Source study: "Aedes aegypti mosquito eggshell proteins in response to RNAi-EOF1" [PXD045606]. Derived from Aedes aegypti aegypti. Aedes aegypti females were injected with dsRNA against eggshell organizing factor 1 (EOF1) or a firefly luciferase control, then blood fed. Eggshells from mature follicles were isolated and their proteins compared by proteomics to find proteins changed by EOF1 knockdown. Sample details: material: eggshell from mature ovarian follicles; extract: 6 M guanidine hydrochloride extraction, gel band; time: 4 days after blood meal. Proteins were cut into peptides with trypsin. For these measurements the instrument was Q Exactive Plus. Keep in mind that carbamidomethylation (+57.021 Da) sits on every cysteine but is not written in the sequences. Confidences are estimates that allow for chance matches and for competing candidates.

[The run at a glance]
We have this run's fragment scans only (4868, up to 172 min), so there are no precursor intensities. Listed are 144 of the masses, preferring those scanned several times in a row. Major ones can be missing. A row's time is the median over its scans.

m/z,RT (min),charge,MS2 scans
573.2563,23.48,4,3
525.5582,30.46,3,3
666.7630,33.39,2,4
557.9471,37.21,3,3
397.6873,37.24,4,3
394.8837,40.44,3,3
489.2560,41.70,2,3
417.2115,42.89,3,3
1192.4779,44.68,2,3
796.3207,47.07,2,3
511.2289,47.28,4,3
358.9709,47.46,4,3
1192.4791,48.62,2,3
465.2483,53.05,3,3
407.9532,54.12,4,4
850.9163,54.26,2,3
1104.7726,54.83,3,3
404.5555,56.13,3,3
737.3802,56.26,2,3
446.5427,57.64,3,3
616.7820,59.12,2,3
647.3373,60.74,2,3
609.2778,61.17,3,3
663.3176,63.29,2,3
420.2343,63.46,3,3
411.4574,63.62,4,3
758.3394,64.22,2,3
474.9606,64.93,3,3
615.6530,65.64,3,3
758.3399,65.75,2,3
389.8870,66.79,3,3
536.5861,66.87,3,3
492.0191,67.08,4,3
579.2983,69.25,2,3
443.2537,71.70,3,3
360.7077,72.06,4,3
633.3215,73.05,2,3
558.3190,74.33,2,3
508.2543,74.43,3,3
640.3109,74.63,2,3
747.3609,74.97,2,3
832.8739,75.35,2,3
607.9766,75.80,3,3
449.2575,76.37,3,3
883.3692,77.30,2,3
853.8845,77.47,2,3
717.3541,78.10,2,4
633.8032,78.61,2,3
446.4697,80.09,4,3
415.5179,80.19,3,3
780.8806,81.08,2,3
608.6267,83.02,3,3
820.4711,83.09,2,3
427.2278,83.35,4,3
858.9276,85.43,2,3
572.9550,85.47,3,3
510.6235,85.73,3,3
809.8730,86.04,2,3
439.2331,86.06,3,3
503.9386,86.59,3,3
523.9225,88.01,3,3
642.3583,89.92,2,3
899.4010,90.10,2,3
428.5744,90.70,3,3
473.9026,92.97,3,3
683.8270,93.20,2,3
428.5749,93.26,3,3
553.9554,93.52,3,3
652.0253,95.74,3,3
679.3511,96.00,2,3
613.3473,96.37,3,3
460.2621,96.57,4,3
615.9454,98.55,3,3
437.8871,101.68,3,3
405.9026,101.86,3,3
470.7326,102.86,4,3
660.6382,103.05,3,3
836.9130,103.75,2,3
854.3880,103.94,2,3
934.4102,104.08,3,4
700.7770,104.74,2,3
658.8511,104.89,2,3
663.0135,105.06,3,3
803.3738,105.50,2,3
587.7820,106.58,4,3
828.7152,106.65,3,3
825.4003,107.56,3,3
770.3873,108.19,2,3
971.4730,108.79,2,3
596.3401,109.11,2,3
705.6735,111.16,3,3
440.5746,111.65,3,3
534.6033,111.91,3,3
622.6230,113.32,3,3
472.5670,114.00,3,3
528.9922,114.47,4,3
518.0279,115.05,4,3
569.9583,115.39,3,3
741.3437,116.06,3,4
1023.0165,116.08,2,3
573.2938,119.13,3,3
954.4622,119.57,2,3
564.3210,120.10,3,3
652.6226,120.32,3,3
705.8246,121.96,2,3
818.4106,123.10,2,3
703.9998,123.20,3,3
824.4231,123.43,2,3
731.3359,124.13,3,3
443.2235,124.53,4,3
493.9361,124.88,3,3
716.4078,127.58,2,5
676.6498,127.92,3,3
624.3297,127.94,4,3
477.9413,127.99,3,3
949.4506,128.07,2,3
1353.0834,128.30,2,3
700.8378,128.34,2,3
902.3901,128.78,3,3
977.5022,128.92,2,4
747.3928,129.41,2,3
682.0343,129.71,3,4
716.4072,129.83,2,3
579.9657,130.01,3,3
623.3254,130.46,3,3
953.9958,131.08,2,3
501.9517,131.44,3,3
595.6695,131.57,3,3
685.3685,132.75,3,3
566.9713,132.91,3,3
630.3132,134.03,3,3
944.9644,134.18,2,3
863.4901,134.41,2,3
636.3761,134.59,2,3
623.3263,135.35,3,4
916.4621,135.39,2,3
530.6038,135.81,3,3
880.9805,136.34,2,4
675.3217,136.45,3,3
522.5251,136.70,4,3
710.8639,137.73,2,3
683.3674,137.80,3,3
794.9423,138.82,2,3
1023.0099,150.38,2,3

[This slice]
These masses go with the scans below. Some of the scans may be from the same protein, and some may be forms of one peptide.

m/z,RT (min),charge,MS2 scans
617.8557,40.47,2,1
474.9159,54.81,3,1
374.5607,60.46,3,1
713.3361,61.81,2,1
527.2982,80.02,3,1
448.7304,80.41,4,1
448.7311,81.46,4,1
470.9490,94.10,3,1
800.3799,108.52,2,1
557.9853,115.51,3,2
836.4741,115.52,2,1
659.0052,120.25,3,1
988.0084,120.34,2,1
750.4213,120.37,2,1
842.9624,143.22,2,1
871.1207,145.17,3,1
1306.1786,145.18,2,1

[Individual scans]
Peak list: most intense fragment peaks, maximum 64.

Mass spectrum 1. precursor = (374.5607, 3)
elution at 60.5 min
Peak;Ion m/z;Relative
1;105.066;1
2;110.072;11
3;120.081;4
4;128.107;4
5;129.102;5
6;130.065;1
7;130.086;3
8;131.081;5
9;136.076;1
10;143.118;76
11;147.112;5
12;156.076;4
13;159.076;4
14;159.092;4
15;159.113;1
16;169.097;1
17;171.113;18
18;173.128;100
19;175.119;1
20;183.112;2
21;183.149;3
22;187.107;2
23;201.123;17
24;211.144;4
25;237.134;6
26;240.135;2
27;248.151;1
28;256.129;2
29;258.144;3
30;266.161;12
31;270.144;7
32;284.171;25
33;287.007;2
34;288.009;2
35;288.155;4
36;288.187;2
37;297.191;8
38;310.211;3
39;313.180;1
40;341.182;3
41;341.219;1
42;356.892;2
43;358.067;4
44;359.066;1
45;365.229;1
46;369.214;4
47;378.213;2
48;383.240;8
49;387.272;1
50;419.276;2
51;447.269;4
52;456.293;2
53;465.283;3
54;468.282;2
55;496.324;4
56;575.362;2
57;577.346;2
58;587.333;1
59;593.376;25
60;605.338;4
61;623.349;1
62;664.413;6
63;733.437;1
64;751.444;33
Identified fragments:
147.112 y1
284.171 y2
383.240 y3
496.324 y4
593.376 y5
297.191 y5++
664.413 y6
751.444 y7
171.113 b2
258.144 b3
129.102 y1-H2O
130.086 y1-NH3
266.161 y2-H2O
365.229 y3-H2O
733.437 y7-H2O
240.135 b3-H2O
143.118 a2
131.081 int. SA-CO
159.076 int. SA
159.113 int. VS-CO
169.097 int. AP
173.128 int. SI-CO
183.112 int. SI-H2O
183.149 int. PL-CO
187.107 int. VS
201.123 int. SI
211.144 int. PL
237.134 int. VH
256.129 int. SAP
270.144 int. SIS-H2O
288.155 int. SIS
310.211 int. PLV
369.214 int. ISAP
447.269 int. PLVH
110.072 immonium H
ID: AVSISAPLVHK
Match confidence: confident

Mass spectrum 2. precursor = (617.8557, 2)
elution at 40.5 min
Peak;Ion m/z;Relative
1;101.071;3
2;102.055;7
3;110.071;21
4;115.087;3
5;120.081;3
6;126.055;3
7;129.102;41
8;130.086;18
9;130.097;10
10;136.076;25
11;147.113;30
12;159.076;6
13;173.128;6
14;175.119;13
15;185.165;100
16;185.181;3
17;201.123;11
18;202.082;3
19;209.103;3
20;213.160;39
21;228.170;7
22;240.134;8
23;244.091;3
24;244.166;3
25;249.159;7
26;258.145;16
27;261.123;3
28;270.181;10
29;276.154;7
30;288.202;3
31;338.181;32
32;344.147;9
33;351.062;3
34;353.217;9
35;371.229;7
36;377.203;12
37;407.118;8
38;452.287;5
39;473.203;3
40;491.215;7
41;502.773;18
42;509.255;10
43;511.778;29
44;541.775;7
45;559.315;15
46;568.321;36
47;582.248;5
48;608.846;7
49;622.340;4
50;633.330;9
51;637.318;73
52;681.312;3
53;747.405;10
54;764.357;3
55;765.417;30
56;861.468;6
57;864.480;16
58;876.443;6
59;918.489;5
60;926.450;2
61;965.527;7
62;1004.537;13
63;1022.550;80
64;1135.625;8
Identified fragments:
147.113 y1
276.154 y2
377.203 y3
637.318 y5
765.417 y6
864.480 y7
965.527 y8
1022.550 y9
511.778 y9++
1135.625 y10
568.321 y10++
213.160 b2
270.181 b3
371.229 b4
129.102 y1-H2O
130.086 y1-NH3
258.145 y2-H2O
747.405 y6-H2O
1004.537 y9-H2O
502.773 y9-H2O++
559.315 y10-H2O++
353.217 b4-H2O
452.287 b5-H2O
185.165 a2
608.846 parent-H2O++
159.076 int. GT
173.128 int. TV-CO
201.123 int. TV
228.170 int. VK
261.123 int. PY
491.215 int. PYTE
102.055 immonium E
136.076 immonium Y
ID: VLGTVKPYTEK
Match confidence: confident

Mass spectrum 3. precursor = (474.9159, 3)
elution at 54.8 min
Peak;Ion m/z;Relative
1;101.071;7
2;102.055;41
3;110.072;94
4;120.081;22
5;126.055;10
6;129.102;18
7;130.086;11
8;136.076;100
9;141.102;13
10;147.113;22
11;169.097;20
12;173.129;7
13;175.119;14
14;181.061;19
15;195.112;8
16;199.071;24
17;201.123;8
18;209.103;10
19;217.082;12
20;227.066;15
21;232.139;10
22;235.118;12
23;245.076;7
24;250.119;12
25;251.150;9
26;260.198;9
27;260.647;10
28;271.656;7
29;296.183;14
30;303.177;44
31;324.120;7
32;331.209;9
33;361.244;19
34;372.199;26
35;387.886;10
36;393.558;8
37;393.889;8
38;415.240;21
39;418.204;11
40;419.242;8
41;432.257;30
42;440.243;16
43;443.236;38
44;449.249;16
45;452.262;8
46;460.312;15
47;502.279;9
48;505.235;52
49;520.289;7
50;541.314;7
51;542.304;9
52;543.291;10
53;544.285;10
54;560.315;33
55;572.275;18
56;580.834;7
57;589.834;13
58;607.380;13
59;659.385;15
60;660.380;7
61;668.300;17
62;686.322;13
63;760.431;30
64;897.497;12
Identified fragments:
175.119 y1
232.139 y2
331.209 y3
432.257 y4
560.315 y5
659.385 y6
760.431 y7
897.497 y8
449.249 y8++
541.314 y10++
589.834 y11++
393.558 y11+++
245.076 b2
542.304 y5-H2O
543.291 y5-NH3
271.656 y5-H2O++
440.243 y8-H2O++
580.834 y11-H2O++
227.066 b2-H2O
324.120 b3-H2O
102.055 a1
217.082 a2
419.242 int. PALH
520.289 int. PALHT
101.071 immonium Q
110.072 immonium H
393.889 y11+++ isotope
ID: EDPALHTVQTVGR
Match confidence: confident

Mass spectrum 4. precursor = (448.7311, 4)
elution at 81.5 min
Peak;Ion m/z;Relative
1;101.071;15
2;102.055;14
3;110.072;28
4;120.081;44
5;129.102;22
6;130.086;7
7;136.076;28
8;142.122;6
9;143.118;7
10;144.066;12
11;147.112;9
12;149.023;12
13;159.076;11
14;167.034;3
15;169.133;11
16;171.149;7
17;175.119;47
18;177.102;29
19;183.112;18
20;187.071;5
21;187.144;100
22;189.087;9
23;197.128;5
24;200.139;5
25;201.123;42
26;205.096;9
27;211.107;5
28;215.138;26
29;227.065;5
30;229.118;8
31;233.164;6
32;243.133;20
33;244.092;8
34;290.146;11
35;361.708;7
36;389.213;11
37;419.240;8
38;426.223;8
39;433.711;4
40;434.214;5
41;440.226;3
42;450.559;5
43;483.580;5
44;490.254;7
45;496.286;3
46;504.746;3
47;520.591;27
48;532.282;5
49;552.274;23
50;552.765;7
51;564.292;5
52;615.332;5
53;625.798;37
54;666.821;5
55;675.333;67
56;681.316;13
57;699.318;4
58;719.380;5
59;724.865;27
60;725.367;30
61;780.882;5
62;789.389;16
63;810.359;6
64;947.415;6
Identified fragments:
175.119 y1
290.146 y2
389.213 y3
552.274 y4
681.316 y5
810.359 y6
947.415 y7
625.798 y9++
675.333 y10++
450.559 y10+++
724.865 y11++
483.580 y11+++
789.389 y12++
564.292 y13+++
215.138 b2
666.821 y10-NH3++
780.882 y12-NH3++
197.128 b2-H2O
187.144 a2
201.123 int. EV-CO
211.107 int. EV-H2O
229.118 int. EV
243.133 int. LE
102.055 immonium E
110.072 immonium H
120.081 immonium F
136.076 immonium Y
725.367 y11++ isotope
ID: TLEVVFRHEEYVDR
Match confidence: confident

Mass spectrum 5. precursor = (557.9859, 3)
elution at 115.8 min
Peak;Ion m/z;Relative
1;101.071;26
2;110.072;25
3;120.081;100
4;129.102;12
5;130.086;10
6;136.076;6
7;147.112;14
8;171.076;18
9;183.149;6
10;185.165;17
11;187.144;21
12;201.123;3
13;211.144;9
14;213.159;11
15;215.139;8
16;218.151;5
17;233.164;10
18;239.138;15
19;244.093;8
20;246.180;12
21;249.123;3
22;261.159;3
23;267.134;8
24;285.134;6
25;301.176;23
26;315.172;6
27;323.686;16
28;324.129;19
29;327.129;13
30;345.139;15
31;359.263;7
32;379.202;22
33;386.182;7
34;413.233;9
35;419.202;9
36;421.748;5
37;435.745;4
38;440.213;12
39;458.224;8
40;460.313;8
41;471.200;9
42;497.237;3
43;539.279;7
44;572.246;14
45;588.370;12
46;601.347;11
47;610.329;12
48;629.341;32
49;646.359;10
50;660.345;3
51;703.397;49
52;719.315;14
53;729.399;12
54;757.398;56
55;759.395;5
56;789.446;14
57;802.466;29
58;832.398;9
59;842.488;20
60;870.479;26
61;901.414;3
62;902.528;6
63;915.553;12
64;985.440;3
Identified fragments:
147.112 y1
246.180 y2
359.263 y3
460.313 y4
588.370 y5
703.397 y6
802.466 y7
915.553 y8
419.202 b3
629.341 b5
315.172 b5++
757.398 b6
379.202 b6++
870.479 b7
435.745 b7++
129.102 y1-H2O
130.086 y1-NH3
601.347 a5
729.399 a6
842.488 a7
183.149 int. PL-CO
185.165 int. LV-CO
187.144 int. TL-CO
211.144 int. PL
213.159 int. LV
215.139 int. TL
244.093 int. DQ
327.129 int. DQT-H2O
345.139 int. DQT
458.224 int. DQTL
101.071 immonium Q
120.081 immonium F
ID: FDRPLQLVDQTLVK
Match confidence: confident

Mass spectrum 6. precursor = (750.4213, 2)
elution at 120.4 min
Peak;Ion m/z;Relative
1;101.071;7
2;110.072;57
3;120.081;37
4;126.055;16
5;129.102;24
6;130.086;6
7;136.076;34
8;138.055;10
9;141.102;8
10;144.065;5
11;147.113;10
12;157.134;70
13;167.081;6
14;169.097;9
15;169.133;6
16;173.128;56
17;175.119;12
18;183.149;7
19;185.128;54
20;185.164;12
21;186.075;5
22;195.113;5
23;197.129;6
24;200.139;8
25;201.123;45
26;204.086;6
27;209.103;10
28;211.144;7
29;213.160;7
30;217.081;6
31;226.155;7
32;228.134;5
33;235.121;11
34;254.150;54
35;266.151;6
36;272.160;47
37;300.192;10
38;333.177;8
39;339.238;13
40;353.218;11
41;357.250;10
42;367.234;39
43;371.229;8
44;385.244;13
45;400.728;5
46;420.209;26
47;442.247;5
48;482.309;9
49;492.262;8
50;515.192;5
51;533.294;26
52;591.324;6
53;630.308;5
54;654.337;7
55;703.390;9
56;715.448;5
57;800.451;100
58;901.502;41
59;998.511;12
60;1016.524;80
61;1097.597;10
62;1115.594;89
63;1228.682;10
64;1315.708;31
Identified fragments:
147.113 y1
333.177 y3
420.209 y4
533.294 y5
703.390 y7
800.451 y8
400.728 y8++
901.502 y9
1016.524 y10
1115.594 y11
1228.682 y12
1315.708 y13
185.128 b2
272.160 b3
385.244 b4
129.102 y1-H2O
130.086 y1-NH3
442.247 y9-H2O++
998.511 y10-H2O
254.150 b3-H2O
367.234 b4-H2O
157.134 a2
357.250 a4
173.128 int. IS-CO
185.164 int. IV-CO
201.123 int. IS
213.160 int. IV
217.081 int. DT
300.192 int. SIV
371.229 int. GILS
ID: AISIVDTPGILSGEK
Match confidence: confident

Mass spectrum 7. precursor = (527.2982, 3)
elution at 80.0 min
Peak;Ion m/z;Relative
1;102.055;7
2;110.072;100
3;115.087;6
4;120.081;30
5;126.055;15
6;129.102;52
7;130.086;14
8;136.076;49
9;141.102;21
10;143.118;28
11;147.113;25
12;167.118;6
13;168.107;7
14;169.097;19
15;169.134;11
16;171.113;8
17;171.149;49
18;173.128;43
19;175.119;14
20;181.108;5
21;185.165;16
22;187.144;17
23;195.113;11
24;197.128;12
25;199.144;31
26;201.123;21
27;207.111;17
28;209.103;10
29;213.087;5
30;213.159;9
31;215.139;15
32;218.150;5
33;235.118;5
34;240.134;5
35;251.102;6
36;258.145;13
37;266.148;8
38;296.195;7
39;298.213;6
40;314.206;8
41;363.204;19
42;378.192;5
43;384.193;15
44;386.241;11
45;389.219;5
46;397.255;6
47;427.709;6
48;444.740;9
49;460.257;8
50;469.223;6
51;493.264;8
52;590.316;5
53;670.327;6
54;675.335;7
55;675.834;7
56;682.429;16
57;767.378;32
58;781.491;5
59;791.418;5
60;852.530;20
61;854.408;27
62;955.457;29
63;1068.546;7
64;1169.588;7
Identified fragments:
175.119 y1
670.327 y5
767.378 y6
384.193 y6++
854.408 y7
427.709 y7++
955.457 y8
1068.546 y9
1169.588 y10
199.144 b2
298.213 b3
469.223 y8-H2O++
171.149 a2
296.195 int. VLT-H2O
314.206 int. VLT
102.055 immonium E
110.072 immonium H
ID: VVVLTLTSPTEQHR
Match confidence: confident

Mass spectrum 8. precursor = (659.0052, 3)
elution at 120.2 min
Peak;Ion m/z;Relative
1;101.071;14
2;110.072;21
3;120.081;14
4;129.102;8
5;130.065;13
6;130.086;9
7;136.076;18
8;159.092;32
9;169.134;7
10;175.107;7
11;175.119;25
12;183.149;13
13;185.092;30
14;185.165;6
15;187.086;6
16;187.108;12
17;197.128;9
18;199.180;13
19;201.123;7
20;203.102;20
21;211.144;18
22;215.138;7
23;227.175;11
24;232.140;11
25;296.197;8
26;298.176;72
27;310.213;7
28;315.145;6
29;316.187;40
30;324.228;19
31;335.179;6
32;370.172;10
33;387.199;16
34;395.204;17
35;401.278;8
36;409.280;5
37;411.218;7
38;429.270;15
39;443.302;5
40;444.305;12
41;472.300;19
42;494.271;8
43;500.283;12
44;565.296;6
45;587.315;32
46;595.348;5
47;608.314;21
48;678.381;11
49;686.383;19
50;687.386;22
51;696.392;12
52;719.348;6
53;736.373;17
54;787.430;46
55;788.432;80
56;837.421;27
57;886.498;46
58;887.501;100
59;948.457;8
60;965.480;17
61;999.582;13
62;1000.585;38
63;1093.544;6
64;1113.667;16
Identified fragments:
175.119 y1
232.140 y2
395.204 y3
494.271 y4
608.314 y5
736.373 y6
837.421 y7
965.480 y8
1093.544 y9
211.144 b2
310.213 b3
409.280 b4
595.348 b6
696.392 b7
719.348 y6-NH3
948.457 y8-NH3
678.381 b7-H2O
183.149 a2
296.197 int. PVV
101.071 immonium Q
136.076 immonium Y
159.092 immonium W
ID: LPVVDATWQQTQNVYGR
Match confidence: confident
Another precursor seems to contribute: TTLIVTVSLPDR/2 at m/z 657.88, with b2 203.102, b3 316.187, y3 387.199, b4 429.270, y4 500.283, y5 587.315, y6 686.383, y7 787.430, y8 886.498, y9 999.582

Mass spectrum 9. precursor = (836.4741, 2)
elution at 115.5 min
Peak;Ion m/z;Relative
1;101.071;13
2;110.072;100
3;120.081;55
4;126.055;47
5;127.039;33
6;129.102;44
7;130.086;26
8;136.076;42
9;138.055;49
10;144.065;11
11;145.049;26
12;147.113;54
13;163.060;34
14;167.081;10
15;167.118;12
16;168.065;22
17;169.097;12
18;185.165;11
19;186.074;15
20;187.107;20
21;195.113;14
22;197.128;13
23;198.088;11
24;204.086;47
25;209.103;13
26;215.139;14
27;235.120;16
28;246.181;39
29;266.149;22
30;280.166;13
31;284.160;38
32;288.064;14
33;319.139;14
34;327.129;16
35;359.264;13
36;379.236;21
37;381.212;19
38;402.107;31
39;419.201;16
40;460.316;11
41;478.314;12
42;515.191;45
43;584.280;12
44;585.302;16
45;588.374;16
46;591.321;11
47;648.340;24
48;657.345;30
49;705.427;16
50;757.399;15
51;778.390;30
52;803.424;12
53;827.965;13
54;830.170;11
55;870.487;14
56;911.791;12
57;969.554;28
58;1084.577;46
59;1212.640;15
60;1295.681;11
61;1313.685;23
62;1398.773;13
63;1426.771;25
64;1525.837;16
Same neutral mass as scan 5, at another charge and at about the same time. Recurring here: that scan's b3, b6, b7, y1, y2, y3, y4 and y5.
Identified fragments:
147.113 y1
246.181 y2
359.264 y3
460.316 y4
588.374 y5
705.427 y12++
419.201 b3
757.399 b6
870.487 b7
969.554 b8
1084.577 b9
1212.640 b10
1313.685 b11
657.345 b11++
1426.771 b12
1525.837 b13
129.102 y1-H2O
130.086 y1-NH3
1295.681 b11-H2O
648.340 b11-H2O++
1398.773 a12
827.965 parent-NH3++
101.071 immonium Q
120.081 immonium F
ID: FDRPLQLVDQTLVK
Match confidence: confident

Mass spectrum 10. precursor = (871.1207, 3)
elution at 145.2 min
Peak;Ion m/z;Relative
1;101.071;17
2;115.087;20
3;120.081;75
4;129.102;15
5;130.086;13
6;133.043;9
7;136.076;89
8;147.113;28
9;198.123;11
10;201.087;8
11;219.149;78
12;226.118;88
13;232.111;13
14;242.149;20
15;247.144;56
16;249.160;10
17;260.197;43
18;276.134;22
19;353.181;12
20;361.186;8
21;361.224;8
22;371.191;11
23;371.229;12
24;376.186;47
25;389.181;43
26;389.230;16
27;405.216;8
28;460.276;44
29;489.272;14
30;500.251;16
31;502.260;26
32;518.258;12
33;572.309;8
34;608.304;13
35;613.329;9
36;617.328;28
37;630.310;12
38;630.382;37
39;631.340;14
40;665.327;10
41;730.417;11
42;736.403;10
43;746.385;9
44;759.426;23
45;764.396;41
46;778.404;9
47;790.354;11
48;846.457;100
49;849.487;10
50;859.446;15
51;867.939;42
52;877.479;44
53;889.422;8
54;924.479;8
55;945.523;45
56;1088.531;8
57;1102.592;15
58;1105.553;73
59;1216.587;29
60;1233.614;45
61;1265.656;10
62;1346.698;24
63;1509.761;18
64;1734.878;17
Identified fragments:
147.113 y1
260.197 y2
460.276 y4
630.382 y6
759.426 y7
846.457 y8
945.523 y9
1105.553 y10
1233.614 y11
1346.698 y12
1509.761 y13
1734.878 y15
867.939 y15++
924.479 y16++
247.144 b2
376.186 b3
489.272 b4
617.328 b6
764.396 b7
877.479 b8
1102.592 b10
1265.656 b11
129.102 y1-H2O
130.086 y1-NH3
371.229 y3-H2O
1088.531 y10-NH3
1216.587 y11-NH3
608.304 y11-H2O++
746.385 b7-H2O
219.149 a2
736.403 a7
849.487 a8
198.123 int. PQ-CO
201.087 int. AE
226.118 int. PQ
242.149 int. LQ
276.134 int. GAF
371.191 int. ELGA
389.181 int. PQY
790.354 int. PQYLQC
101.071 immonium Q
120.081 immonium F
133.043 immonium C(cam)
136.076 immonium Y
ID: FVELGAFLPQYLQCVSEGIAELK
Match confidence: confident

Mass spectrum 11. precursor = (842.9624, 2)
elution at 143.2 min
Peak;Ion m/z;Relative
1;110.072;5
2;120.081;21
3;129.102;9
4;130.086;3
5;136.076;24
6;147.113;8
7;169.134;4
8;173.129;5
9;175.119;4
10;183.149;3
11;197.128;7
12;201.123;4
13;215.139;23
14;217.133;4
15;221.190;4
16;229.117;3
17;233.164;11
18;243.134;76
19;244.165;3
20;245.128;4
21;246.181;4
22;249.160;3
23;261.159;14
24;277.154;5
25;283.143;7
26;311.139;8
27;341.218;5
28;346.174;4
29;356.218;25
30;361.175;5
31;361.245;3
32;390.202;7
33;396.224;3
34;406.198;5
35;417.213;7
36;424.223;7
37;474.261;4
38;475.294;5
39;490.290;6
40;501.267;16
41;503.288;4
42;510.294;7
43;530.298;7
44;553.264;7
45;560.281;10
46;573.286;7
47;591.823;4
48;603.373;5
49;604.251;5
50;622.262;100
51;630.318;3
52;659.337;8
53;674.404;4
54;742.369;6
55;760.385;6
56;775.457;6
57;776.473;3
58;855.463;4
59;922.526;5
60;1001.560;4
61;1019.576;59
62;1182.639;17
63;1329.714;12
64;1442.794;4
Identified fragments:
147.113 y1
361.245 y3
490.290 y4
603.373 y5
674.404 y6
775.457 y7
922.526 y8
1019.576 y9
510.294 y9++
1182.639 y10
591.823 y10++
1329.714 y11
1442.794 y12
243.134 b2
356.218 b3
503.288 b4
129.102 y1-H2O
130.086 y1-NH3
1001.560 y9-H2O
215.139 a2
475.294 a4
217.133 int. PF-CO
233.164 int. IF-CO
245.128 int. PF
261.159 int. IF
283.143 int. FY-CO
311.139 int. FY
346.174 int. PFT
390.202 int. EIF
417.213 int. PFTA
424.223 int. IFY
530.298 int. PFTAL
553.264 int. EIFY
659.337 int. PFTALE
120.081 immonium F
136.076 immonium Y
ID: LEIFYPFTALETLK
Match confidence: confident

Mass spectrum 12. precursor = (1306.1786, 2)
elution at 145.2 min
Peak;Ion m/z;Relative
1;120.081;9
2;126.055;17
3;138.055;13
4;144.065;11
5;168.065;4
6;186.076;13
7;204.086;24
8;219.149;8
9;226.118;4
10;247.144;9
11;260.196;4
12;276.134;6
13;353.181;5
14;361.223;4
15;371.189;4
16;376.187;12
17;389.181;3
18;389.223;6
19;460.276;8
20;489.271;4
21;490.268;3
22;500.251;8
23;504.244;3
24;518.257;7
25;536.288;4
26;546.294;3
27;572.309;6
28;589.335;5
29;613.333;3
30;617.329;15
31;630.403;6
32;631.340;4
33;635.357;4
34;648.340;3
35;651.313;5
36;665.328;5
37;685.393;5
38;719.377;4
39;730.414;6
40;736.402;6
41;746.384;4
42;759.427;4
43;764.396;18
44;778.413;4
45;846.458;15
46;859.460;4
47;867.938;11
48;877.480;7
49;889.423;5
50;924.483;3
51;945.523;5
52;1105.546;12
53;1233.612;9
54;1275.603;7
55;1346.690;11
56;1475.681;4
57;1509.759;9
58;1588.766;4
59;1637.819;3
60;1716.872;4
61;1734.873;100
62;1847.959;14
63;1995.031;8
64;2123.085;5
Same neutral mass as scan 10, at another charge and at about the same time. The peaks in common include scan 10's y9, y10, y11, y12, y13, y15, y15++ and y16++.
Identified fragments:
260.196 y2
460.276 y4
759.427 y7
846.458 y8
945.523 y9
1105.546 y10
1233.612 y11
1346.690 y12
1509.759 y13
1637.819 y14
1734.873 y15
867.938 y15++
1847.959 y16
924.483 y16++
1995.031 y17
2123.085 y19
247.144 b2
376.187 b3
489.271 b4
546.294 b5
617.329 b6
764.396 b7
877.480 b8
1716.872 y15-H2O
746.384 b7-H2O
219.149 a2
589.335 a6
736.402 a7
226.118 int. PQ
276.134 int. GAF
389.181 int. PQY
120.081 immonium F
ID: FVELGAFLPQYLQCVSEGIAELK
Match confidence: confident

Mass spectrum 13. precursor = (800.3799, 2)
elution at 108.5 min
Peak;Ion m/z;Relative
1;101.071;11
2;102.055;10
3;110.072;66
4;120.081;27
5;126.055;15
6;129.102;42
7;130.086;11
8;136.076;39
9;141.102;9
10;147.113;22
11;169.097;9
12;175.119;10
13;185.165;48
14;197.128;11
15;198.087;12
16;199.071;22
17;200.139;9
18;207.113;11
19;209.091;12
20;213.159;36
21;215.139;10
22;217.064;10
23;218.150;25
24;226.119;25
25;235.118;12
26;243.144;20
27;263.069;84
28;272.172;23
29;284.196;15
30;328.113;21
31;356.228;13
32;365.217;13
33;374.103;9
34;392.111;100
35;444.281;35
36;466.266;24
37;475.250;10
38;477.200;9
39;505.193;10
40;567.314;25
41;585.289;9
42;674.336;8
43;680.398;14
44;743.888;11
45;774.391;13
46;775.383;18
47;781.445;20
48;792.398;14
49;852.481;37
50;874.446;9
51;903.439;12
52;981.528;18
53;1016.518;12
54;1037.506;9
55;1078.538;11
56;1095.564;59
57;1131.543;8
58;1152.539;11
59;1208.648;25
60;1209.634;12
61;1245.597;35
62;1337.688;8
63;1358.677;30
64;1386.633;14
Identified fragments:
147.113 y1
218.150 y2
365.217 y3
466.266 y4
567.314 y5
680.398 y6
781.445 y7
852.481 y8
981.528 y9
1095.564 y10
1208.648 y11
1337.688 y12
263.069 b2
392.111 b3
505.193 b4
129.102 y1-H2O
130.086 y1-NH3
200.139 y2-H2O
1078.538 y10-NH3
199.071 b2-CH4SO
328.113 b3-CH4SO
374.103 b3-H2O
477.200 a4
197.128 int. TL-H2O
215.139 int. TL
102.055 immonium E
120.081 immonium F
ID: M(ox)DEINEATLTTFAK
Match confidence: confident

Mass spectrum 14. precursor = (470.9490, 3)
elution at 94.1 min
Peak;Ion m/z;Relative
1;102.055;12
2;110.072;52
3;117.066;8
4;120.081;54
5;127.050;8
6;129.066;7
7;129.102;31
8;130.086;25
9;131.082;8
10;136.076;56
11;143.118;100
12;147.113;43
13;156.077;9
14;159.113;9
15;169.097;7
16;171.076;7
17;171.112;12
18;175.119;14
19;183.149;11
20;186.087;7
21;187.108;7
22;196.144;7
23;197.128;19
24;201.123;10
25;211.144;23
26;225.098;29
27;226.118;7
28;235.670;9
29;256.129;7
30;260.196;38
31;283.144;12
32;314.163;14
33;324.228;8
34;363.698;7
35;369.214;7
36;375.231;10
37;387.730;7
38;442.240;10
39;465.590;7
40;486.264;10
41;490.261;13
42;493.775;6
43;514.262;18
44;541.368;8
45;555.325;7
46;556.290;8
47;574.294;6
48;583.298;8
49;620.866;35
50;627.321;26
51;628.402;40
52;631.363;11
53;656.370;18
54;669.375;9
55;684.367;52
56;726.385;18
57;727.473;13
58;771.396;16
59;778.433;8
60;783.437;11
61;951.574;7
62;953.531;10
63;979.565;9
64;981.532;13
Identified fragments:
147.113 y1
260.196 y2
235.670 y4++
541.368 y5
628.402 y6
727.473 y7
620.866 y11++
171.112 b2
442.240 b4
555.325 b5
684.367 b6
783.437 b7
129.102 y1-H2O
130.086 y1-NH3
143.118 a2
656.370 a6
256.129 int. SAP
324.228 int. PII
369.214 int. SAPI
514.262 int. DRLE
102.055 immonium E
ID: GIDRLEVSAPIIK
Match confidence: confident

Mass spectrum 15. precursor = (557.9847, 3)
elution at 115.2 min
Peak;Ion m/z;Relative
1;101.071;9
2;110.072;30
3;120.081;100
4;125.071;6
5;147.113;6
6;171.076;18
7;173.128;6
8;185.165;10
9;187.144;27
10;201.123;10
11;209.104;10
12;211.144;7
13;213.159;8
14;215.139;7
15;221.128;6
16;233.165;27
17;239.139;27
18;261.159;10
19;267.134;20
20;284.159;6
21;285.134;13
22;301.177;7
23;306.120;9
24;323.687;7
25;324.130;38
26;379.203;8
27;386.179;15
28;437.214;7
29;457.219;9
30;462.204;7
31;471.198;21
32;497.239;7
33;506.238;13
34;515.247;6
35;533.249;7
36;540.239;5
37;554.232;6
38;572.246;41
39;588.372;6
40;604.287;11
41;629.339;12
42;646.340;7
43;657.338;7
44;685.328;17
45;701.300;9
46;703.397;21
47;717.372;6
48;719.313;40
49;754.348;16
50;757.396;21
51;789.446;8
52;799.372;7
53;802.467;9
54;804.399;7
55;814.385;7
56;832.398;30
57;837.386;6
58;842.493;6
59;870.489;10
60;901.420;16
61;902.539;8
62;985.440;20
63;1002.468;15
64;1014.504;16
The same neutral mass as scan 9, at another charge and at about the same time. Shared peaks include that scan's b6, b7, b11++, y1 and y5.
Identified fragments:
147.113 y1
588.372 y5
703.397 y6
802.467 y7
629.339 b5
757.396 b6
379.203 b6++
870.489 b7
657.338 b11++
101.071 immonium Q
120.081 immonium F
ID: FDRPLQLVDQTLVK
Match confidence: confident

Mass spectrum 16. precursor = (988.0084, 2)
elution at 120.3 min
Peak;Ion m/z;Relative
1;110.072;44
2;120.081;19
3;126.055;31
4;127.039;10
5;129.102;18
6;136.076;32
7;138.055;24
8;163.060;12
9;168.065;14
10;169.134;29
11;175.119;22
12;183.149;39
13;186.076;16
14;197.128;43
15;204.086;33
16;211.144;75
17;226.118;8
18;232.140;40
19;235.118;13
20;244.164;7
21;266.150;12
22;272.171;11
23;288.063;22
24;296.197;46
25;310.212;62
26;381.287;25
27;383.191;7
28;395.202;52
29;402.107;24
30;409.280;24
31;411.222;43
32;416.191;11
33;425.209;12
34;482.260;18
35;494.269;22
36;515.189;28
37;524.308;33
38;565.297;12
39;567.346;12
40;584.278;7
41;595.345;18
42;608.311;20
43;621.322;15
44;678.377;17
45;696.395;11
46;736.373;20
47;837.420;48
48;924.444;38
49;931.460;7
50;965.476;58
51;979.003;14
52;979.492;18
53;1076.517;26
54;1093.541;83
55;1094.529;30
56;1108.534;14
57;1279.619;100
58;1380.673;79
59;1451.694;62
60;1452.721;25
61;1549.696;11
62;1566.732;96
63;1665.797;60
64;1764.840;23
The same neutral mass as scan 8, in a different charge state and at about the same time. Recurring here: scan 8's y2, y3, y4, y5, y6, y7, y8 and y9.
Identified fragments:
175.119 y1
232.140 y2
395.202 y3
494.269 y4
608.311 y5
736.373 y6
837.420 y7
965.476 y8
1093.541 y9
1279.619 y10
1380.673 y11
1451.694 y12
1566.732 y13
1665.797 y14
1764.840 y15
931.460 y16++
211.144 b2
310.212 b3
409.280 b4
524.308 b5
595.345 b6
696.395 b7
1076.517 y9-NH3
1549.696 y13-NH3
678.377 b7-H2O
183.149 a2
381.287 a4
567.346 a6
979.003 parent-H2O++
979.492 parent-NH3++
169.134 int. PV-CO
197.128 int. PV
296.197 int. PVV
411.222 int. PVVD
416.191 int. TWQ
482.260 int. PVVDA
136.076 immonium Y
ID: LPVVDATWQQTQNVYGR
Match confidence: confident

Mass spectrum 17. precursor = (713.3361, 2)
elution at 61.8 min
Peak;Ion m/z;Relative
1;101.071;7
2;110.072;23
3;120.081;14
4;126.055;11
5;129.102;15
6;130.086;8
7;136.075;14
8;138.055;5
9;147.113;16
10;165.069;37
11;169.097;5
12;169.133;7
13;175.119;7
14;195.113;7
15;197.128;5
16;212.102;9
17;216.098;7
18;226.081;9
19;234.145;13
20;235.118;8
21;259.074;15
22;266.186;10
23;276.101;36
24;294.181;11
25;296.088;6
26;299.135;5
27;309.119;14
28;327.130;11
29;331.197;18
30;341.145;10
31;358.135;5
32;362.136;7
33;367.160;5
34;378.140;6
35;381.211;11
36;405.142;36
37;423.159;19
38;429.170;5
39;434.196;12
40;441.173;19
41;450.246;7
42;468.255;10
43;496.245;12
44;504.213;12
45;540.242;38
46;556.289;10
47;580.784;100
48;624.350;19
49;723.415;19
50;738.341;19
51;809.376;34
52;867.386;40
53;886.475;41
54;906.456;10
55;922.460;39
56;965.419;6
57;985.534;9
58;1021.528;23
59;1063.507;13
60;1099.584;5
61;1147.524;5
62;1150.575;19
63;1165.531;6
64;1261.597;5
Identified fragments:
147.113 y1
234.145 y2
381.211 y3
496.245 y4
738.341 y6
809.376 y7
922.460 y8
1021.528 y9
1150.575 y10
276.101 b2
405.142 b3
504.213 b4
129.102 y1-H2O
130.086 y1-NH3
1261.597 y11-NH3
212.102 b2-CH4SO
259.074 b2-NH3
341.145 b3-CH4SO
358.135 int. NQD
429.170 int. ANQD
101.071 immonium Q
120.081 immonium F
ID: M(ox)QEVLANQDFSK
Match confidence: confident

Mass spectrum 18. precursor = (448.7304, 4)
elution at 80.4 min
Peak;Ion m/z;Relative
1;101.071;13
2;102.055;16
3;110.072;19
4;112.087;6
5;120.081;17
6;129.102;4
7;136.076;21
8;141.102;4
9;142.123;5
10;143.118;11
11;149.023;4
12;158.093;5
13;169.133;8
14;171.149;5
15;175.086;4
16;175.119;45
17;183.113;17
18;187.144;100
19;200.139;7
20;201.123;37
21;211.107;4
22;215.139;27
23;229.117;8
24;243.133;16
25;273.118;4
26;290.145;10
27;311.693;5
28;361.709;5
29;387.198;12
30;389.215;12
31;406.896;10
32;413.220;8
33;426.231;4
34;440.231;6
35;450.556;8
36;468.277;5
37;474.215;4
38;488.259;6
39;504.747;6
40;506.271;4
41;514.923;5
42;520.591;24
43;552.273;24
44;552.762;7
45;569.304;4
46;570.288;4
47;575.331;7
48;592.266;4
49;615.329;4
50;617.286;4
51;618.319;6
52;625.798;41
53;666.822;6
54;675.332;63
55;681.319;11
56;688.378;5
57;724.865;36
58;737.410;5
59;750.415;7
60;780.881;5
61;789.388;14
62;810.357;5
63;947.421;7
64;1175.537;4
The same precursor as scan 4. Recurring here: scan 4's y5, y6, y7, y9++, y10++, y10+++, y11++ and y12++.
Identified fragments:
175.119 y1
290.145 y2
389.215 y3
552.273 y4
681.319 y5
810.357 y6
947.421 y7
474.215 y7++
625.798 y9++
675.332 y10++
450.556 y10+++
724.865 y11++
789.388 y12++
215.139 b2
158.093 y1-NH3
273.118 y2-NH3
617.286 y9-NH3++
666.822 y10-NH3++
780.881 y12-NH3++
187.144 a2
201.123 int. EV-CO
211.107 int. EV-H2O
229.117 int. EV
243.133 int. LE
102.055 immonium E
110.072 immonium H
112.087 immonium R-NH3
120.081 immonium F
136.076 immonium Y
ID: TLEVVFRHEEYVDR
Match confidence: confident

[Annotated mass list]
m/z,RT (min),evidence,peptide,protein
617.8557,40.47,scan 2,VLGTVKPYTEK,AAEL006820-PA (A0A1S4FEN4)
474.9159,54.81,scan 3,EDPALHTVQTVGR,AAEL006820-PA (A0A1S4FEN4)
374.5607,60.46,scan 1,AVSISAPLVHK,AAEL006820-PA (A0A1S4FEN4)
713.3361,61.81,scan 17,M(ox)QEVLANQDFSK,Uncharacterized protein (A0A6I8TCY9)
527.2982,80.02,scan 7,VVVLTLTSPTEQHR,E1 ubiquitin-activating enzyme (Q17N86)
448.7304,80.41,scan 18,TLEVVFRHEEYVDR,Uncharacterized protein (A0A6E8PLC3)
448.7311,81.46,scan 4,TLEVVFRHEEYVDR,Uncharacterized protein (A0A6E8PLC3)
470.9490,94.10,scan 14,GIDRLEVSAPIIK,AAEL006820-PA (A0A1S4FEN4)
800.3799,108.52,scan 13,M(ox)DEINEATLTTFAK,E1 ubiquitin-activating enzyme (Q17N86)
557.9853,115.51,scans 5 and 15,FDRPLQLVDQTLVK,AAEL006820-PA (A0A1S4FEN4)
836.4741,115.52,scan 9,FDRPLQLVDQTLVK,AAEL006820-PA (A0A1S4FEN4)
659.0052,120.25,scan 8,LPVVDATWQQTQNVYGR,AAEL006820-PA (A0A1S4FEN4)
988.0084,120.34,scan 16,LPVVDATWQQTQNVYGR,AAEL006820-PA (A0A1S4FEN4)
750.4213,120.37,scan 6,AISIVDTPGILSGEK,Uncharacterized protein (A0A6I8TCY9)
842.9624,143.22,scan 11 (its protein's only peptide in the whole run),LEIFYPFTALETLK,Uncharacterized protein (A0A6I8TIU5) (rests on one peptide)
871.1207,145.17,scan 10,FVELGAFLPQYLQCVSEGIAELK,Uncharacterized protein (A0A6E8PLC3)
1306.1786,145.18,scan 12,FVELGAFLPQYLQCVSEGIAELK,Uncharacterized protein (A0A6E8PLC3)

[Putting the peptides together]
- Scans 1, 2, 3, 5, 8, 9, 14, 15 and 16: 6 peptides of AAEL006820-PA (AaeL_AAEL006820, A0A1S4FEN4). These scans cover residues 32-48, 70-107, 121-131 and 203-215 of its 323 residues.
- Scans 4, 10, 12 and 18: 2 peptides of Uncharacterized protein (A0A6E8PLC3). These scans cover residues 42-55 and 110-132 of its 697 residues.
- Scans 6 and 17: 2 peptides of Uncharacterized protein (5573319, A0A6I8TCY9). These scans cover residues 145-159 and 356-367 of its 544 residues.
- Scans 7 and 13: 2 peptides of E1 ubiquitin-activating enzyme (AaeL_AAEL000758, Q17N86). These scans cover residues 199-212 and 409-422 of its 1102 residues.